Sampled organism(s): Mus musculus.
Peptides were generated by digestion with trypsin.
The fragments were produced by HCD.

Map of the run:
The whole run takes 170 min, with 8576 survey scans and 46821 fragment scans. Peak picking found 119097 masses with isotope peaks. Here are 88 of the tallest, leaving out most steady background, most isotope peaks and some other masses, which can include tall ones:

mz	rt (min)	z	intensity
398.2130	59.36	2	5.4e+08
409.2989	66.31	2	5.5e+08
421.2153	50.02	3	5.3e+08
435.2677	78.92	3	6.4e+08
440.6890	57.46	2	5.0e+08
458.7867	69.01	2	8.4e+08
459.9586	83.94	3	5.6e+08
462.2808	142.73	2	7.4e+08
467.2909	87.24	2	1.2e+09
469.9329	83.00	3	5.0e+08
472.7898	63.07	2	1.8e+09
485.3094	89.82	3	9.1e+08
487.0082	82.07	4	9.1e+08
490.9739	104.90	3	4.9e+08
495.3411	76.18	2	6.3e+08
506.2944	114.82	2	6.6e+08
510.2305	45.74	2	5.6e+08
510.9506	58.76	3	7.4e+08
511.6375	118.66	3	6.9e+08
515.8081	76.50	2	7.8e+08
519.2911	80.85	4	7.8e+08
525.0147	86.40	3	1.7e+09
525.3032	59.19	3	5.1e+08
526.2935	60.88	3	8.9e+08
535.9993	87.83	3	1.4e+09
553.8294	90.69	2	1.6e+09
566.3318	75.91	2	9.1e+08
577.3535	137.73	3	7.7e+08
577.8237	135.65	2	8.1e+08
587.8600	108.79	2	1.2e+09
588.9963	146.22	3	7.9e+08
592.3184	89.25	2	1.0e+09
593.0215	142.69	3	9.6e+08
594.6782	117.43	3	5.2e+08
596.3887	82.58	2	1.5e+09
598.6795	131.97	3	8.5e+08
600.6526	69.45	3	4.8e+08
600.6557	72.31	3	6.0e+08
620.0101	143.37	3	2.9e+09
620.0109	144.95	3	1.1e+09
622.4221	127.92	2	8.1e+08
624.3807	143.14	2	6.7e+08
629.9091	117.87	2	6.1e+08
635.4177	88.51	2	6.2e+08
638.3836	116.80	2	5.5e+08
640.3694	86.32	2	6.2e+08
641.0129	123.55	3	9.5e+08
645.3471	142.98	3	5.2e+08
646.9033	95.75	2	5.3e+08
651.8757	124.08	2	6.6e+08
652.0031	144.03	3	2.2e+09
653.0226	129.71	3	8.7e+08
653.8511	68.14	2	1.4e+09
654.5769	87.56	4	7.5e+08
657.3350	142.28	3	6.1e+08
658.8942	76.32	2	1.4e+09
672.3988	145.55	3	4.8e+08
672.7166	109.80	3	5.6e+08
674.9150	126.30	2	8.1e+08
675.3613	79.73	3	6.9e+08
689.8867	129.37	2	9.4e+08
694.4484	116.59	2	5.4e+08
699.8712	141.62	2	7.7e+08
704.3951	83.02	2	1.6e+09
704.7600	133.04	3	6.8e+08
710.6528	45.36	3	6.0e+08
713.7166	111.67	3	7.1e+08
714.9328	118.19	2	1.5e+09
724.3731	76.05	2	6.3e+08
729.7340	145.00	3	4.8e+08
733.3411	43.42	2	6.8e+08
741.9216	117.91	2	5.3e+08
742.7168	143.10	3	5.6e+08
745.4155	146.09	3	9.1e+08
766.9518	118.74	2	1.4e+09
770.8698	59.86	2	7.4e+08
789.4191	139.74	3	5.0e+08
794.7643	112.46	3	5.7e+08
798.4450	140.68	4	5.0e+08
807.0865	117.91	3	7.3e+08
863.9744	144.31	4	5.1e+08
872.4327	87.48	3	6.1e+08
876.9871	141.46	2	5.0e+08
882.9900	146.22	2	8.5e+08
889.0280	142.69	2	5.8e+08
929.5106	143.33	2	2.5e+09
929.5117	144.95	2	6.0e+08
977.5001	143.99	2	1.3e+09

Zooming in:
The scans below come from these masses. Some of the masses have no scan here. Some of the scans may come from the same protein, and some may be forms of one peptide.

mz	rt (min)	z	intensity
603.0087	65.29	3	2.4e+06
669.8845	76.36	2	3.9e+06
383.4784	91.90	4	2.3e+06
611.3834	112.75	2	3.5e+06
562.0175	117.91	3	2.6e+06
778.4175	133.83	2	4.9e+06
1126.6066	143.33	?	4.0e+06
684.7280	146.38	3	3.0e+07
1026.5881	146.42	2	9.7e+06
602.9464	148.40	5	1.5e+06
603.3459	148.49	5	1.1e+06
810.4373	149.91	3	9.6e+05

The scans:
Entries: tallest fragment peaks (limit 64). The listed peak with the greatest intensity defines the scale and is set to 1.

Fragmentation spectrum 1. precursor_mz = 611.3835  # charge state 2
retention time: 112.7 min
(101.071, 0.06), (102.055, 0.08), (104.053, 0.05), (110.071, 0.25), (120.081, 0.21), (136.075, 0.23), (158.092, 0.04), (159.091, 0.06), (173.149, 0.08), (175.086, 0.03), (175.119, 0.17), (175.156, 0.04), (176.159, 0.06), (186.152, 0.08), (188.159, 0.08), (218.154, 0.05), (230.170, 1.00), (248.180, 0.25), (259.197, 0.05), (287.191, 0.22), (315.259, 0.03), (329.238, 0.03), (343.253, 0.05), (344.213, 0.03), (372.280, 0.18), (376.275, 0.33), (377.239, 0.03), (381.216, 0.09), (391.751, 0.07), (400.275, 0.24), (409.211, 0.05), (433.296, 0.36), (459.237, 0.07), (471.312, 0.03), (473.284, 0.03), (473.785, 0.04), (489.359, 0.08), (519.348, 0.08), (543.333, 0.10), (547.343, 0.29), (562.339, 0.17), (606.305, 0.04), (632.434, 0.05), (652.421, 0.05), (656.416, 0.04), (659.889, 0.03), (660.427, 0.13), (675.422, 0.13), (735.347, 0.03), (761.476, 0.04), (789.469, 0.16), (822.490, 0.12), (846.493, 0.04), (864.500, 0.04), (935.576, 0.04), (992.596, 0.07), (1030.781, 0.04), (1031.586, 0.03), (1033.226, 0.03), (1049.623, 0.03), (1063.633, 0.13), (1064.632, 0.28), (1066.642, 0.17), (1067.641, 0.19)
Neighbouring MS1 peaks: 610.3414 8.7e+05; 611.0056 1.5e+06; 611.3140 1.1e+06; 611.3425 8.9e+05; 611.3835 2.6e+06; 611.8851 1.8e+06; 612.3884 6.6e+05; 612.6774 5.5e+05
Identified fragments:
- y1 +K(tmt), 376.275
- y2 +G, 433.296
- y3 +E, 562.339
- y4 +L, 675.422
- y5 +F, 822.490
- y6 +L, 935.576
- b1 +(tmt)-G, 287.191
- b2 +L, 400.275
- b3 +F, 547.343
- b4 +L, 660.427
- b5 +E, 789.469
- b6 +G, 846.493
- a1, 259.197
- a2, 372.280
- a3, 519.348
- a4, 632.434
- a5, 761.476
- imm E, 102.055
- imm F, 120.081
- intact tag, 230.170
Top candidate: (tmt)-GLFLEGK(tmt), 0.99
Protein: Midasin (Mdn1, A2ANY6)

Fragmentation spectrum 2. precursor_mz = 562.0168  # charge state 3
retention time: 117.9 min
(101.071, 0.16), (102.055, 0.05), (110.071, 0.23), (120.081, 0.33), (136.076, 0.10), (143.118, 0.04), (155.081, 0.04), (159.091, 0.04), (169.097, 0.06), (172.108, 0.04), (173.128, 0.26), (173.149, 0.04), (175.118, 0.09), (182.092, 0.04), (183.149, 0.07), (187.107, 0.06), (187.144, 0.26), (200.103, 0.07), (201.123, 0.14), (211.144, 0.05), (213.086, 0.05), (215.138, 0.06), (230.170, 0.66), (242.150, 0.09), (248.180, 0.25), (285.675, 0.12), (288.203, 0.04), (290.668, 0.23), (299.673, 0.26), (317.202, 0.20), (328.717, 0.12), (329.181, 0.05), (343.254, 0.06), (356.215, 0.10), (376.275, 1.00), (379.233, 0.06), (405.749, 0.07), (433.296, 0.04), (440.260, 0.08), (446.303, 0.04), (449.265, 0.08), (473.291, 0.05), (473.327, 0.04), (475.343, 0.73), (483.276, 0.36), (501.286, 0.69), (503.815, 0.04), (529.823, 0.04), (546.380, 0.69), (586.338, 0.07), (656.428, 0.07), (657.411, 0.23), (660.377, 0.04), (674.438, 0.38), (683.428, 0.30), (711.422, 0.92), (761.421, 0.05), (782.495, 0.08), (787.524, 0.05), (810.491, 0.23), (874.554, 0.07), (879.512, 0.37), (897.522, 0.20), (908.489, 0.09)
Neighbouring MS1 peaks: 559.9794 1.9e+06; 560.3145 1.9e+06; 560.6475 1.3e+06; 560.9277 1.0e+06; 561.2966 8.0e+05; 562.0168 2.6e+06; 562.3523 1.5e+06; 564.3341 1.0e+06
Identified fragments:
- y1 +K(tmt), 376.275
- y2 +V, 475.343
- y3 +A, 546.380
- y4 +Q, 674.438
- y5 +L, 787.524
- y6 +S, 874.554
- b1 +(tmt)-S, 317.202
- b3 +PS, 501.286
- b5 +PL, 711.422
- b6 +V, 810.491
- b7 +S, 897.522
- y4-18, 656.428
- y4-17, 657.411
- b3-18, 483.276
- b7-18, 879.512
- a3, 473.291
- a5, 683.428
- a6, 782.495
- VS-18 internal, 169.097
- QA-28 internal, 172.108
- SL-28 internal, 173.128
- PL-28 internal, 183.149
- VS internal, 187.107
- QA internal, 200.103
- SL internal, 201.123
- PL internal, 211.144
- LQ internal, 242.150
- SLQ internal, 329.181
- imm Q, 101.071
- intact tag, 230.170
Top candidate: (tmt)-SPSPLVSLQAVK(tmt), 0.99
Protein: BLOC-2 complex member HPS5 (Hps5, P59438)

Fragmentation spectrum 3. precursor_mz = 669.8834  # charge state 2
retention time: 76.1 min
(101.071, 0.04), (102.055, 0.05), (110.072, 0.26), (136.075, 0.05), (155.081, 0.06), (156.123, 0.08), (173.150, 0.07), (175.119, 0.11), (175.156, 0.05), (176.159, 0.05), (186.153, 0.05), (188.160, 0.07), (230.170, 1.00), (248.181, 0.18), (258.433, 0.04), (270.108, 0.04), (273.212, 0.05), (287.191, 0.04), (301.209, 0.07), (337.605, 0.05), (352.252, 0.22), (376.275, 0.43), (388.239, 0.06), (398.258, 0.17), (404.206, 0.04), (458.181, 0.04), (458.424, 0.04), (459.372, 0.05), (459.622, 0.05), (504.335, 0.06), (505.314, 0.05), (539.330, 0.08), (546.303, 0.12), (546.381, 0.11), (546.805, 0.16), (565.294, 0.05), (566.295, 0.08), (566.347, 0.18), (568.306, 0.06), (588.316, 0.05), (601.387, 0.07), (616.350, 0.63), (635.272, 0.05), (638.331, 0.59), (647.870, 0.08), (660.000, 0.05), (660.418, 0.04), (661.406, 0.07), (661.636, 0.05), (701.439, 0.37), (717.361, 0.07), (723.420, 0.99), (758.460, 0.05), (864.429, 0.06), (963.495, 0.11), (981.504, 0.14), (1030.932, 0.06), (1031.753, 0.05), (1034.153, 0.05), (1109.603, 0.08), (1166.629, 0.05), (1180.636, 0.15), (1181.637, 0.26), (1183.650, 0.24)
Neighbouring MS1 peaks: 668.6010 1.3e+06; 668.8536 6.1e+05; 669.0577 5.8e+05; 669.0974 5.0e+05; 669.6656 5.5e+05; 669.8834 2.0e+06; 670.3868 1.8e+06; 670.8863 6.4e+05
Identified fragments:
- y1 +K(tmt), 376.275
- b1 +(tmt)-A, 301.209
- b2 +S, 388.239
- b5 +EEA, 717.361
- b6 +F, 864.429
- b7 +V, 963.495
- a1, 273.212
- imm E, 102.055
- intact tag, 230.170
Top candidate: (tmt)-ASEEAFVK(tmt), 0.45; or (tmt)-ATGEEFVK(tmt), 0.15; or other, 0.40
Protein: Clathrin light chain B (Cltb, Q6IRU5), if the peptide is right

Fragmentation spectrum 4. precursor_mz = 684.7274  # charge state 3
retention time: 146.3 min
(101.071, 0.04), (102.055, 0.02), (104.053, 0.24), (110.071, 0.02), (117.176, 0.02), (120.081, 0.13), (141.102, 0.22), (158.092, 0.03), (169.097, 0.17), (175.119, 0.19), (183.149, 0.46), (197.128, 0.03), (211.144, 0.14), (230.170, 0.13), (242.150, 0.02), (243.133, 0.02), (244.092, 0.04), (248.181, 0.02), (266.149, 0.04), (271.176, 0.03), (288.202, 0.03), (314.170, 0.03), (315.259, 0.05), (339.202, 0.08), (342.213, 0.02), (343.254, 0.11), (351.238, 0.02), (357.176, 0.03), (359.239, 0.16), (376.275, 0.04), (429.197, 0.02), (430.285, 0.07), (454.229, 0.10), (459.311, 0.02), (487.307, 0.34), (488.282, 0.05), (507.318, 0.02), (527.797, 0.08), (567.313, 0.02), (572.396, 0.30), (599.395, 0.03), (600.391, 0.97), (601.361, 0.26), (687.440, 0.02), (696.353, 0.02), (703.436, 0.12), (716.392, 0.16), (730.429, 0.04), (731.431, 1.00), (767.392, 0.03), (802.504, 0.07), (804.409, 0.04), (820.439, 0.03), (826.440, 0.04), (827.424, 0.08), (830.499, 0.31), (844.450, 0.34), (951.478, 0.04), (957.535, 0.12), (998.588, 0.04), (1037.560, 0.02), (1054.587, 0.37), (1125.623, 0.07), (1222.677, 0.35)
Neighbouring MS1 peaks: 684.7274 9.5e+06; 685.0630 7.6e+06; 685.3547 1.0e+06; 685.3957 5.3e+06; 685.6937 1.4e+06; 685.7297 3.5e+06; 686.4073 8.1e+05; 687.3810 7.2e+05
Identified fragments:
- y1 +R, 175.119
- y2 +L, 288.202
- y3 +A, 359.239
- y4 +E, 488.282
- y5 +L, 601.361
- y6 +D, 716.392
- y7 +Q, 844.450
- y8 +I, 957.535
- y9 +P, 1054.587
- y9(2+), 527.797
- y10 +A, 1125.623
- y11 +P, 1222.677
- b1 +(tmt)-L, 343.254
- b2 +S, 430.285
- b3 +G, 487.307
- b4 +I, 600.391
- b5 +M, 731.431
- b6 +V, 830.499
- b8 +PA, 998.588
- y1-17, 158.092
- y2-17, 271.176
- y3-17, 342.213
- y7-18, 826.440
- y7-17, 827.424
- y9-17, 1037.560
- a1, 315.259
- a3, 459.311
- a4, 572.396
- a5, 703.436
- a6, 802.504
- PA-28 internal, 141.102
- PA internal, 169.097
- PI-28 internal, 183.149
- VP internal, 197.128
- PI internal, 211.144
- IQ internal, 242.150
- LE internal, 243.133
- QD internal, 244.092
- PAP internal, 266.149
- LEA internal, 314.170
- PIQ internal, 339.202
- IQD internal, 357.176
- DLEA internal, 429.197
- PIQD internal, 454.229
- PIQDL internal, 567.313
- PIQDLE internal, 696.353
- imm Q, 101.071
- imm E, 102.055
- imm M, 104.053
- intact tag, 230.170
Top candidate: (tmt)-LSGIMVPAPIQDLEALR, 0.99
Protein: Ataxin-10 (Atxn10, P28658)

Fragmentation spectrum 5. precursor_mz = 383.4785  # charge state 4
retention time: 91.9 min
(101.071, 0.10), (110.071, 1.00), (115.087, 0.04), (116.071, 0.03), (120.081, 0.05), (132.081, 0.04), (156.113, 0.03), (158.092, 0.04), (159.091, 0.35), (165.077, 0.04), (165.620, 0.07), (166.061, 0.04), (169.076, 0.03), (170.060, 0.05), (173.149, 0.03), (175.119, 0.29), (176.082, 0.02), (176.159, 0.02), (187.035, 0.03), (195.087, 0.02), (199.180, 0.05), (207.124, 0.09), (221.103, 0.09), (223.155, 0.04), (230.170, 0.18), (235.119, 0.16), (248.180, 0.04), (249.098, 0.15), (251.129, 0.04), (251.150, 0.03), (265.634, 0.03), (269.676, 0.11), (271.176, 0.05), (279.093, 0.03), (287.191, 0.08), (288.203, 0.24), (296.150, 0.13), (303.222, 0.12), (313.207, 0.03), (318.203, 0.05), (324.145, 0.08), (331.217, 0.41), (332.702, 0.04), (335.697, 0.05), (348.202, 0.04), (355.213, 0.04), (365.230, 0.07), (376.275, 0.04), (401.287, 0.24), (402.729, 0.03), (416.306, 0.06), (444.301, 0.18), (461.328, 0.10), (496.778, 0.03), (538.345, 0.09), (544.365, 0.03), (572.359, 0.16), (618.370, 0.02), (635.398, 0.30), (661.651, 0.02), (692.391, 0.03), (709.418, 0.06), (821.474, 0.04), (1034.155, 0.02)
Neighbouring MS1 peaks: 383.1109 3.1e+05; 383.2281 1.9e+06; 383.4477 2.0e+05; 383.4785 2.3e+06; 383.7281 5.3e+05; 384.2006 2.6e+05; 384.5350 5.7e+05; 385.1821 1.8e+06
Identified fragments:
- y1 +R, 175.119
- y2 +I, 288.203
- y3 +I, 401.287
- y4 +H, 538.345
- y4(2+), 269.676
- y5 +P, 635.398
- y5(2+), 318.203
- y6 +W, 821.474
- b1 +(tmt)-T, 331.217
- b2 +L, 444.301
- b3 +Q, 572.359
- b4 +H, 709.418
- b4(2+), 355.213
- b6(2+) +WP, 496.778
- y1-17, 158.092
- y2-17, 271.176
- y5-17, 618.370
- y6-17(2+), 402.729
- b4-17, 692.391
- a1, 303.222
- a2, 416.306
- a3, 544.365
- PH-28 internal, 207.124
- HI-28 internal, 223.155
- PH internal, 235.119
- HI internal, 251.150
- HW-28 internal, 296.150
- HW internal, 324.145
- PHI internal, 348.202
- imm Q, 101.071
- imm H, 110.071
- imm W, 159.091
- intact tag, 230.170
Top candidate: (tmt)-TLQHWPHIIR selected as M+1, 0.99
Protein: Protein DENND6A (Dennd6a, Q8BH65)

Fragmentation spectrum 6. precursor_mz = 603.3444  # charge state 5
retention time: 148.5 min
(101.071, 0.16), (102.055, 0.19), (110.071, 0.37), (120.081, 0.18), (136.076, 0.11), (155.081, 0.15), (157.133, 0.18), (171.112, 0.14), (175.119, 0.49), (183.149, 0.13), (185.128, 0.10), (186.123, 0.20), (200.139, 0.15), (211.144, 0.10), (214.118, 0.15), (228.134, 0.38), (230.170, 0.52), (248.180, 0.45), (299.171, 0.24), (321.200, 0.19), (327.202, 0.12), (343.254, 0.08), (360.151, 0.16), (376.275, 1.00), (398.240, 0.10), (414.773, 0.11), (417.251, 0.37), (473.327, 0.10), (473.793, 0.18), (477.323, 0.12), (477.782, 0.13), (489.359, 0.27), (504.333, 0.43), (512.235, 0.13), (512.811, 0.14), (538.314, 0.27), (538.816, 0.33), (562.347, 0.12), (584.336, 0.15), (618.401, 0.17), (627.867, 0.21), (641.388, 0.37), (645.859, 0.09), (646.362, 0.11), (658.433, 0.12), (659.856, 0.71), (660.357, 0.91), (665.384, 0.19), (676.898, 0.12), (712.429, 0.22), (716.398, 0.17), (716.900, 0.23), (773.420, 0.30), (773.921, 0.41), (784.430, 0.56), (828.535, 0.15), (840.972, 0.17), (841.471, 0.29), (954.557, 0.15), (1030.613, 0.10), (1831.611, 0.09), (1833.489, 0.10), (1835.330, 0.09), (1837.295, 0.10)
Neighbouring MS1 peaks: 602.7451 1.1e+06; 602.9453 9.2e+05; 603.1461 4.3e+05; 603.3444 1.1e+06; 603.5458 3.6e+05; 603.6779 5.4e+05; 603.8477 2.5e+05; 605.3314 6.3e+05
Identified fragments:
- y1 +K(tmt), 376.275
- y2 +Q, 504.333
- y3 +H, 641.388
- y3(2+), 321.200
- y4 +A, 712.429
- y5 +E, 841.471
- y6 +I, 954.557
- y6(2+), 477.782
- y8(2+) +NV, 584.336
- b3(2+) +(tmt)-MK(tmt)D, 417.251
- b4(2+) +L, 473.793
- b5(2+) +E, 538.314
- b7(2+) +EN, 659.856
- b8(2+) +L, 716.398
- AIN internal, 299.171
- INV internal, 327.202
- AINV internal, 398.240
- imm Q, 101.071
- imm E, 102.055
- imm H, 110.071
- intact tag, 230.170
- b5(2+) iso1, 538.816
- b7(2+) iso1, 660.357
- b8(2+) iso1, 716.900
Top candidate: (tmt)-MK(tmt)DLEENLN(deam)IAINVIEAHQK(tmt) selected as M+2, 0.45; or (tmt)-MK(tmt)DLEENLNIAIN(deam)VIEAHQK(tmt) selected as M+2, 0.20; or (tmt)-MK(tmt)DLEENLNIAINVIEAHQK(tmt) selected as M+3, 0.20; or other, 0.15
Protein: Ataxin-10 (Atxn10, P28658)

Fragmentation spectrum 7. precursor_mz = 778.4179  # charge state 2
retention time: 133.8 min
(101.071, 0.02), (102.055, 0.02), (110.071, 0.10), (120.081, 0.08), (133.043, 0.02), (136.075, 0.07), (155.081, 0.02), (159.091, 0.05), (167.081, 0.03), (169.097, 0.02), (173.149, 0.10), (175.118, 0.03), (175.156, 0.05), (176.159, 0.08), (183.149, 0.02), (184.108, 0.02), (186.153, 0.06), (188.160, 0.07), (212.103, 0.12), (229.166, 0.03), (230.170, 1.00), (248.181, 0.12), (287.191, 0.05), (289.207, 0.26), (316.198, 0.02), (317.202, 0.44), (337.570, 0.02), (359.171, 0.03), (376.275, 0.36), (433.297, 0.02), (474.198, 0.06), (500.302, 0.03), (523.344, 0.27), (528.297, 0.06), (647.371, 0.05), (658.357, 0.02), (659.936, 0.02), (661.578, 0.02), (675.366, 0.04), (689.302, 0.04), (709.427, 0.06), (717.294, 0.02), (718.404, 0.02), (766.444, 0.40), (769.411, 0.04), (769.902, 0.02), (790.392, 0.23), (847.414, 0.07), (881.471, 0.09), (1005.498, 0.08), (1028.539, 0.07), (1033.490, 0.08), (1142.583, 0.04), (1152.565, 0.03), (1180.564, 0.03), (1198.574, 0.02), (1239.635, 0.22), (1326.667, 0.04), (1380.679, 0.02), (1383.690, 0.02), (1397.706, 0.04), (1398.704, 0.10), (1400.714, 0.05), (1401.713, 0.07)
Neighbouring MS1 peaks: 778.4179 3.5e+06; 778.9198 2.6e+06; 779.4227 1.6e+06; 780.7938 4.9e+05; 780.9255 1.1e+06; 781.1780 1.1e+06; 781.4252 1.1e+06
Identified fragments:
- y1 +K(tmt), 376.275
- y2 +F, 523.344
- y3 +W, 709.427
- y4 +G, 766.444
- y5 +D, 881.471
- y6 +F, 1028.539
- y7 +N, 1142.583
- y8 +P, 1239.635
- b1 +(tmt)-S, 317.202
- b3 +PN, 528.297
- b4 +F, 675.366
- b5 +D, 790.392
- b6 +G, 847.414
- b7 +W, 1033.490
- b8 +F, 1180.564
- a1, 289.207
- a3, 500.302
- a4, 647.371
- a7, 1005.498
- a8, 1152.565
- prec-18(2+), 769.411
- prec-17(2+), 769.902
- PN-28 internal, 184.108
- PN internal, 212.103
- PNF internal, 359.171
- PNFD internal, 474.198
- PNFDGW internal, 717.294
- imm F, 120.081
- imm W, 159.091
- intact tag, 230.170
Top candidate: (tmt)-SPNFDGWFK(tmt), 0.99
Protein: Protein DENND6A (Dennd6a, Q8BH65)

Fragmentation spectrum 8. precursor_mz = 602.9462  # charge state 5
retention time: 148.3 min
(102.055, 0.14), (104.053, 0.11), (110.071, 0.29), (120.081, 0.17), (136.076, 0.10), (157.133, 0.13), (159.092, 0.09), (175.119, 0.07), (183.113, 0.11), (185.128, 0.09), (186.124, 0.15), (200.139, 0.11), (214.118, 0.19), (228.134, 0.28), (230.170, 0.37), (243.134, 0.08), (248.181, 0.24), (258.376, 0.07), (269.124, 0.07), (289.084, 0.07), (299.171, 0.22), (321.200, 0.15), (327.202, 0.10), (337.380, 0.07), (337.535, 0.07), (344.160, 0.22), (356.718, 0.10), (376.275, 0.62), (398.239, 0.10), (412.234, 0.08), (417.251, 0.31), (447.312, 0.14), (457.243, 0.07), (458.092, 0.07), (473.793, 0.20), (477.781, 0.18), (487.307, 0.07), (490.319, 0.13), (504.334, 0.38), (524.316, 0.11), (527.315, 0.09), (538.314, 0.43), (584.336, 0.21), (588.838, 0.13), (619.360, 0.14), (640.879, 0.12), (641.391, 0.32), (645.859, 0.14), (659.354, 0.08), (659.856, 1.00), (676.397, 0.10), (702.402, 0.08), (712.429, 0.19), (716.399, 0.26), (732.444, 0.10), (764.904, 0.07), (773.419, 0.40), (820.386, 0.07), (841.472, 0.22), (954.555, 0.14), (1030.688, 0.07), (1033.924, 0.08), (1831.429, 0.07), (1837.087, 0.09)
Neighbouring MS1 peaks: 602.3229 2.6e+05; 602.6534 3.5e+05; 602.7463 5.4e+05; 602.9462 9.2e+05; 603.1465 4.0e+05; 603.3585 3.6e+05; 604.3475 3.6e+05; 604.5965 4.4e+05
Identified fragments:
- y1 +K(tmt), 376.275
- y2 +Q, 504.334
- y3 +H, 641.391
- y3(2+), 321.200
- y4 +A, 712.429
- y4(2+), 356.718
- y5 +E, 841.472
- y6 +I, 954.555
- y6(2+), 477.781
- y7(2+) +V, 527.315
- y8(2+) +N, 584.336
- y9(2+) +I, 640.879
- y10(2+) +A, 676.397
- b3(2+) +(tmt)-MK(tmt)D, 417.251
- b4(2+) +L, 473.793
- b5(2+) +E, 538.314
- b7(2+) +EN, 659.856
- b8(2+) +L, 716.399
- b9(2+) +N, 773.419
- y2-17, 487.307
- y5-18(2+), 412.234
- b9-17(2+), 764.904
- IA-28 internal, 157.133
- IA internal, 185.128
- NV-28 internal, 186.124
- NL-28 internal, 200.139
- NV internal, 214.118
- NL internal, 228.134
- LE internal, 243.134
- NIA internal, 299.171
- INV internal, 327.202
- AINV internal, 398.239
- imm E, 102.055
- imm M, 104.053
- imm H, 110.071
- intact tag, 230.170
Top candidate: (tmt)-MK(tmt)DLEENLNIAINVIEAHQK(tmt) selected as M+1, 0.99
Protein: Ataxin-10 (Atxn10, P28658)

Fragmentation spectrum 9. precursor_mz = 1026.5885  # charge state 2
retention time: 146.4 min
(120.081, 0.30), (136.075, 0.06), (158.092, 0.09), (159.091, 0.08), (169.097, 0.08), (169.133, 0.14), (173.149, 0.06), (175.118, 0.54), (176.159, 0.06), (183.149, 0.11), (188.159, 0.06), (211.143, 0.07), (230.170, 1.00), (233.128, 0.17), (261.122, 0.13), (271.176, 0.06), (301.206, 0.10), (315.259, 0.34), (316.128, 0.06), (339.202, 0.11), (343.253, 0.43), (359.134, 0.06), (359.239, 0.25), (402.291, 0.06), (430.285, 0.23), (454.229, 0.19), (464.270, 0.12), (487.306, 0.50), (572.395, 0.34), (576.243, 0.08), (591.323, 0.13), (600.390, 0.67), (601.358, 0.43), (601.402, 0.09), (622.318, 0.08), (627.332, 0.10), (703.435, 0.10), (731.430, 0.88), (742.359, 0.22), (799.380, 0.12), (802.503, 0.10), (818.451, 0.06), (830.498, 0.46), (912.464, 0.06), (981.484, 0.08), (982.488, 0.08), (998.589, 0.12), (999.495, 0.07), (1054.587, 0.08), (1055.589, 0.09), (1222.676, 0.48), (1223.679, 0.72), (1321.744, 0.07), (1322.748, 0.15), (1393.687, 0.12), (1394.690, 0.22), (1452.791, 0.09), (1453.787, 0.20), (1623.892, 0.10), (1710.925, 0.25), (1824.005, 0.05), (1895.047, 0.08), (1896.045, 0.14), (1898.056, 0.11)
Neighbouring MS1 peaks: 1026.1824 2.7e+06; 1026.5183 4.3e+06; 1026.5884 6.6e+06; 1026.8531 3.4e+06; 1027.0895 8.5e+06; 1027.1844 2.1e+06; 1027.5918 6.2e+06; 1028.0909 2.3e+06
The same neutral mass as scan 4, in a different charge state and at about the same time. Shared peaks include scan 4's b4, b5, b6, b8, y1, y3, y9 and y11.
Identified fragments:
- y1 +R, 175.118
- y3 +AL, 359.239
- y9, 1054.587
- y11 +PA, 1222.676
- y12 +V, 1321.744
- y13 +M, 1452.791
- b1 +(tmt)-L, 343.253
- b2 +S, 430.285
- b3 +G, 487.306
- b4 +I, 600.390
- b5 +M, 731.430
- b6 +V, 830.498
- b8 +PA, 998.589
- y1-17, 158.092
- y2-17, 271.176
- a1, 315.259
- a2, 402.291
- a4, 572.395
- a5, 703.435
- a6, 802.503
- PA internal, 169.097
- PI-28 internal, 183.149
- PI internal, 211.143
- PIQ internal, 339.202
- PIQD internal, 454.229
- PAPIQD internal, 622.318
- intact tag, 230.170
- y9 iso1, 1055.589
- y11 iso1, 1223.679
Top candidate: (tmt)-LSGIMVPAPIQDLEALR, 0.99
Protein: Ataxin-10 (Atxn10, P28658)

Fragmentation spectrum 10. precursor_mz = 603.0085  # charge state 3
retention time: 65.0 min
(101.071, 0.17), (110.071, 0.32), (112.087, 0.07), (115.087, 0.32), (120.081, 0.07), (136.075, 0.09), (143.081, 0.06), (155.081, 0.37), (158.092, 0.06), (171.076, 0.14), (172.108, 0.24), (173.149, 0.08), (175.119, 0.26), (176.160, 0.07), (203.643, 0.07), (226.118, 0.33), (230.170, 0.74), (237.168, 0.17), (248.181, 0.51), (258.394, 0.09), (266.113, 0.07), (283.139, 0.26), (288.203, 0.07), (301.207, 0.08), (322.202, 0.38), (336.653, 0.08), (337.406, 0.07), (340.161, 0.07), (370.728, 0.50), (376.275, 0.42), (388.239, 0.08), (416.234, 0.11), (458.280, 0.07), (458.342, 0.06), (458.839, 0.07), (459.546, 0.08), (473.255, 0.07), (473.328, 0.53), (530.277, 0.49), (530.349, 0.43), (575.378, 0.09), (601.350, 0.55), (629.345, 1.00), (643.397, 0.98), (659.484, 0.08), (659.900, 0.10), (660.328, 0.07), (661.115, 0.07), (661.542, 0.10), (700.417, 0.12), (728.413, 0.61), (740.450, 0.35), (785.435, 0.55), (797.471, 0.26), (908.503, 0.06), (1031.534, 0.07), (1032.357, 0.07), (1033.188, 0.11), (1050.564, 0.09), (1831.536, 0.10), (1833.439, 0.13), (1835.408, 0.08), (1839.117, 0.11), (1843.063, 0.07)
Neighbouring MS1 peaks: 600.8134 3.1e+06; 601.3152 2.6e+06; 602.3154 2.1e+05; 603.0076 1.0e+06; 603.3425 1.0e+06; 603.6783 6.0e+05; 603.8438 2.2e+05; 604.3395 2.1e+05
Identified fragments:
- y1 +K(tmt), 376.275
- y2 +P, 473.328
- y2(2+), 237.168
- y3 +G, 530.349
- y4 +P(ox), 643.397
- y4(2+), 322.202
- y5 +P, 740.450
- y5(2+), 370.728
- y6 +G, 797.471
- b2 +(tmt)-GE, 416.234
- b3 +G, 473.255
- b4 +G, 530.277
- b5 +V, 629.345
- b6 +V, 728.413
- b7 +G, 785.435
- y7-17, 908.503
- a2, 388.239
- a5, 601.350
- a6, 700.417
- P(ox)G-28 internal, 143.081
- GP internal, 155.081
- P(ox)G internal, 171.076
- PQ internal, 226.118
- GPQ internal, 283.139
- GPQG internal, 340.161
- imm Q, 101.071
- intact tag, 230.170
Top candidate: (tmt)-GEGGVVGPQGPP(ox)GPK(tmt), 0.90
Protein: Collagen alpha-1(VIII) chain (Col8a1, Q00780)

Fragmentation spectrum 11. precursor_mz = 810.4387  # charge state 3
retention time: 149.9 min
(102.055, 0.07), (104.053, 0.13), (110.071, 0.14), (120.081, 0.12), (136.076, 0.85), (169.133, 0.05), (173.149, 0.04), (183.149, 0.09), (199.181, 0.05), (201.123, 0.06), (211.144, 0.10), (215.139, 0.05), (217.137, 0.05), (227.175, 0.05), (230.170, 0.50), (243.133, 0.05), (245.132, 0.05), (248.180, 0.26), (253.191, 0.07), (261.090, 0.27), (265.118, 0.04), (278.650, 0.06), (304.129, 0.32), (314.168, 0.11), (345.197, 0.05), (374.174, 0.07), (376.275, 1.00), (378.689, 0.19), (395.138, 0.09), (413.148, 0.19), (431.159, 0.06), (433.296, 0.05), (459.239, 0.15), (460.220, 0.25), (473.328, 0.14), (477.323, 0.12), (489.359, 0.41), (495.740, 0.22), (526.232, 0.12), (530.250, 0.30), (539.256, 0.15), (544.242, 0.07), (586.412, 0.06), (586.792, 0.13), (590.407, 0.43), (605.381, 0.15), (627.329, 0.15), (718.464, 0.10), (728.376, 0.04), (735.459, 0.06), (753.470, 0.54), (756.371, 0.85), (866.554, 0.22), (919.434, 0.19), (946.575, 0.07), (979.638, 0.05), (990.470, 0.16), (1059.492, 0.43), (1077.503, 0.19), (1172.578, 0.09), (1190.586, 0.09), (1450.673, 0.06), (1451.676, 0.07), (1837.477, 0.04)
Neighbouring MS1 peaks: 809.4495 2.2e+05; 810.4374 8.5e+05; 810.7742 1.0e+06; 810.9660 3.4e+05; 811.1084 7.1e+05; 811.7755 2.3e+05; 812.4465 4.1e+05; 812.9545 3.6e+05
Identified fragments:
- y1 +K(tmt), 376.275
- y2 +L, 489.359
- y3 +T, 590.407
- y4 +Y, 753.470
- y5 +L, 866.554
- y6 +I, 979.638
- b1 +(tmt)-D, 345.197
- b2 +N, 459.239
- b4 +PA, 627.329
- b5 +E, 756.371
- b6 +Y, 919.434
- b7 +A, 990.470
- b8 +S, 1077.503
- b9 +L, 1190.586
- b11 +ME, 1450.673
- y4-18, 735.459
- b8-18, 1059.492
- b9-18, 1172.578
- a5, 728.376
- IL-28 internal, 199.181
- SL internal, 201.123
- TL internal, 215.139
- LM-28 internal, 217.137
- IL internal, 227.175
- EI internal, 243.133
- LM internal, 245.132
- ME internal, 261.090
- YT internal, 265.118
- LME internal, 374.174
- imm E, 102.055
- imm M, 104.053
- imm Y, 136.076
- intact tag, 230.170
- b11 iso1, 1451.676
Top candidate: (tmt)-DNPAEYASLMEILYTLK(tmt), 0.99
Protein: Conserved oligomeric Golgi complex subunit 7 (Cog7, Q3UM29)

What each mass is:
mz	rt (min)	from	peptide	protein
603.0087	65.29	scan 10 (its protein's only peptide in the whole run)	(tmt)-GEGGVVGPQGPP(ox)GPK(tmt)	Col8a1 (rests on one peptide)
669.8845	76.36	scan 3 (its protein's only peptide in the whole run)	(tmt)-ASEEAFVK(tmt) (only a guess)	Cltb, if the peptide is right (rests on one peptide)
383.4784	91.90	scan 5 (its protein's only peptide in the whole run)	(tmt)-TLQHWPHIIR selected as M+1	Dennd6a (rests on one peptide)
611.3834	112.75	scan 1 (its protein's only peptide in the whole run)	(tmt)-GLFLEGK(tmt)	Mdn1 (rests on one peptide)
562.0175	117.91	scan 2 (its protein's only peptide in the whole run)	(tmt)-SPSPLVSLQAVK(tmt)	Hps5 (rests on one peptide)
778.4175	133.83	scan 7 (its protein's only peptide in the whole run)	(tmt)-SPNFDGWFK(tmt)	Dennd6a (rests on one peptide)
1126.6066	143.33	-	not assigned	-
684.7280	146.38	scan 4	(tmt)-LSGIMVPAPIQDLEALR	Atxn10
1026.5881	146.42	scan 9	(tmt)-LSGIMVPAPIQDLEALR	Atxn10
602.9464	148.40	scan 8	(tmt)-MK(tmt)DLEENLNIAINVIEAHQK(tmt) selected as M+1	Atxn10
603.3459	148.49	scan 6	(tmt)-MK(tmt)DLEENLN(deam)IAINVIEAHQK(tmt) selected as M+2 (uncertain)	Atxn10
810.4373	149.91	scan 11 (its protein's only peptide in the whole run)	(tmt)-DNPAEYASLMEILYTLK(tmt)	Cog7 (rests on one peptide)

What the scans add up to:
- Scans 4, 6, 8 and 9: 2 peptides of Ataxin-10 (Atxn10, P28658). These scans cover residues 11-27 and 190-209 of its 475 residues.
- Scans 5 and 7: 2 peptides of Protein DENND6A (Dennd6a, Q8BH65). These scans cover residues 358-367 and 508-516 of its 605 residues.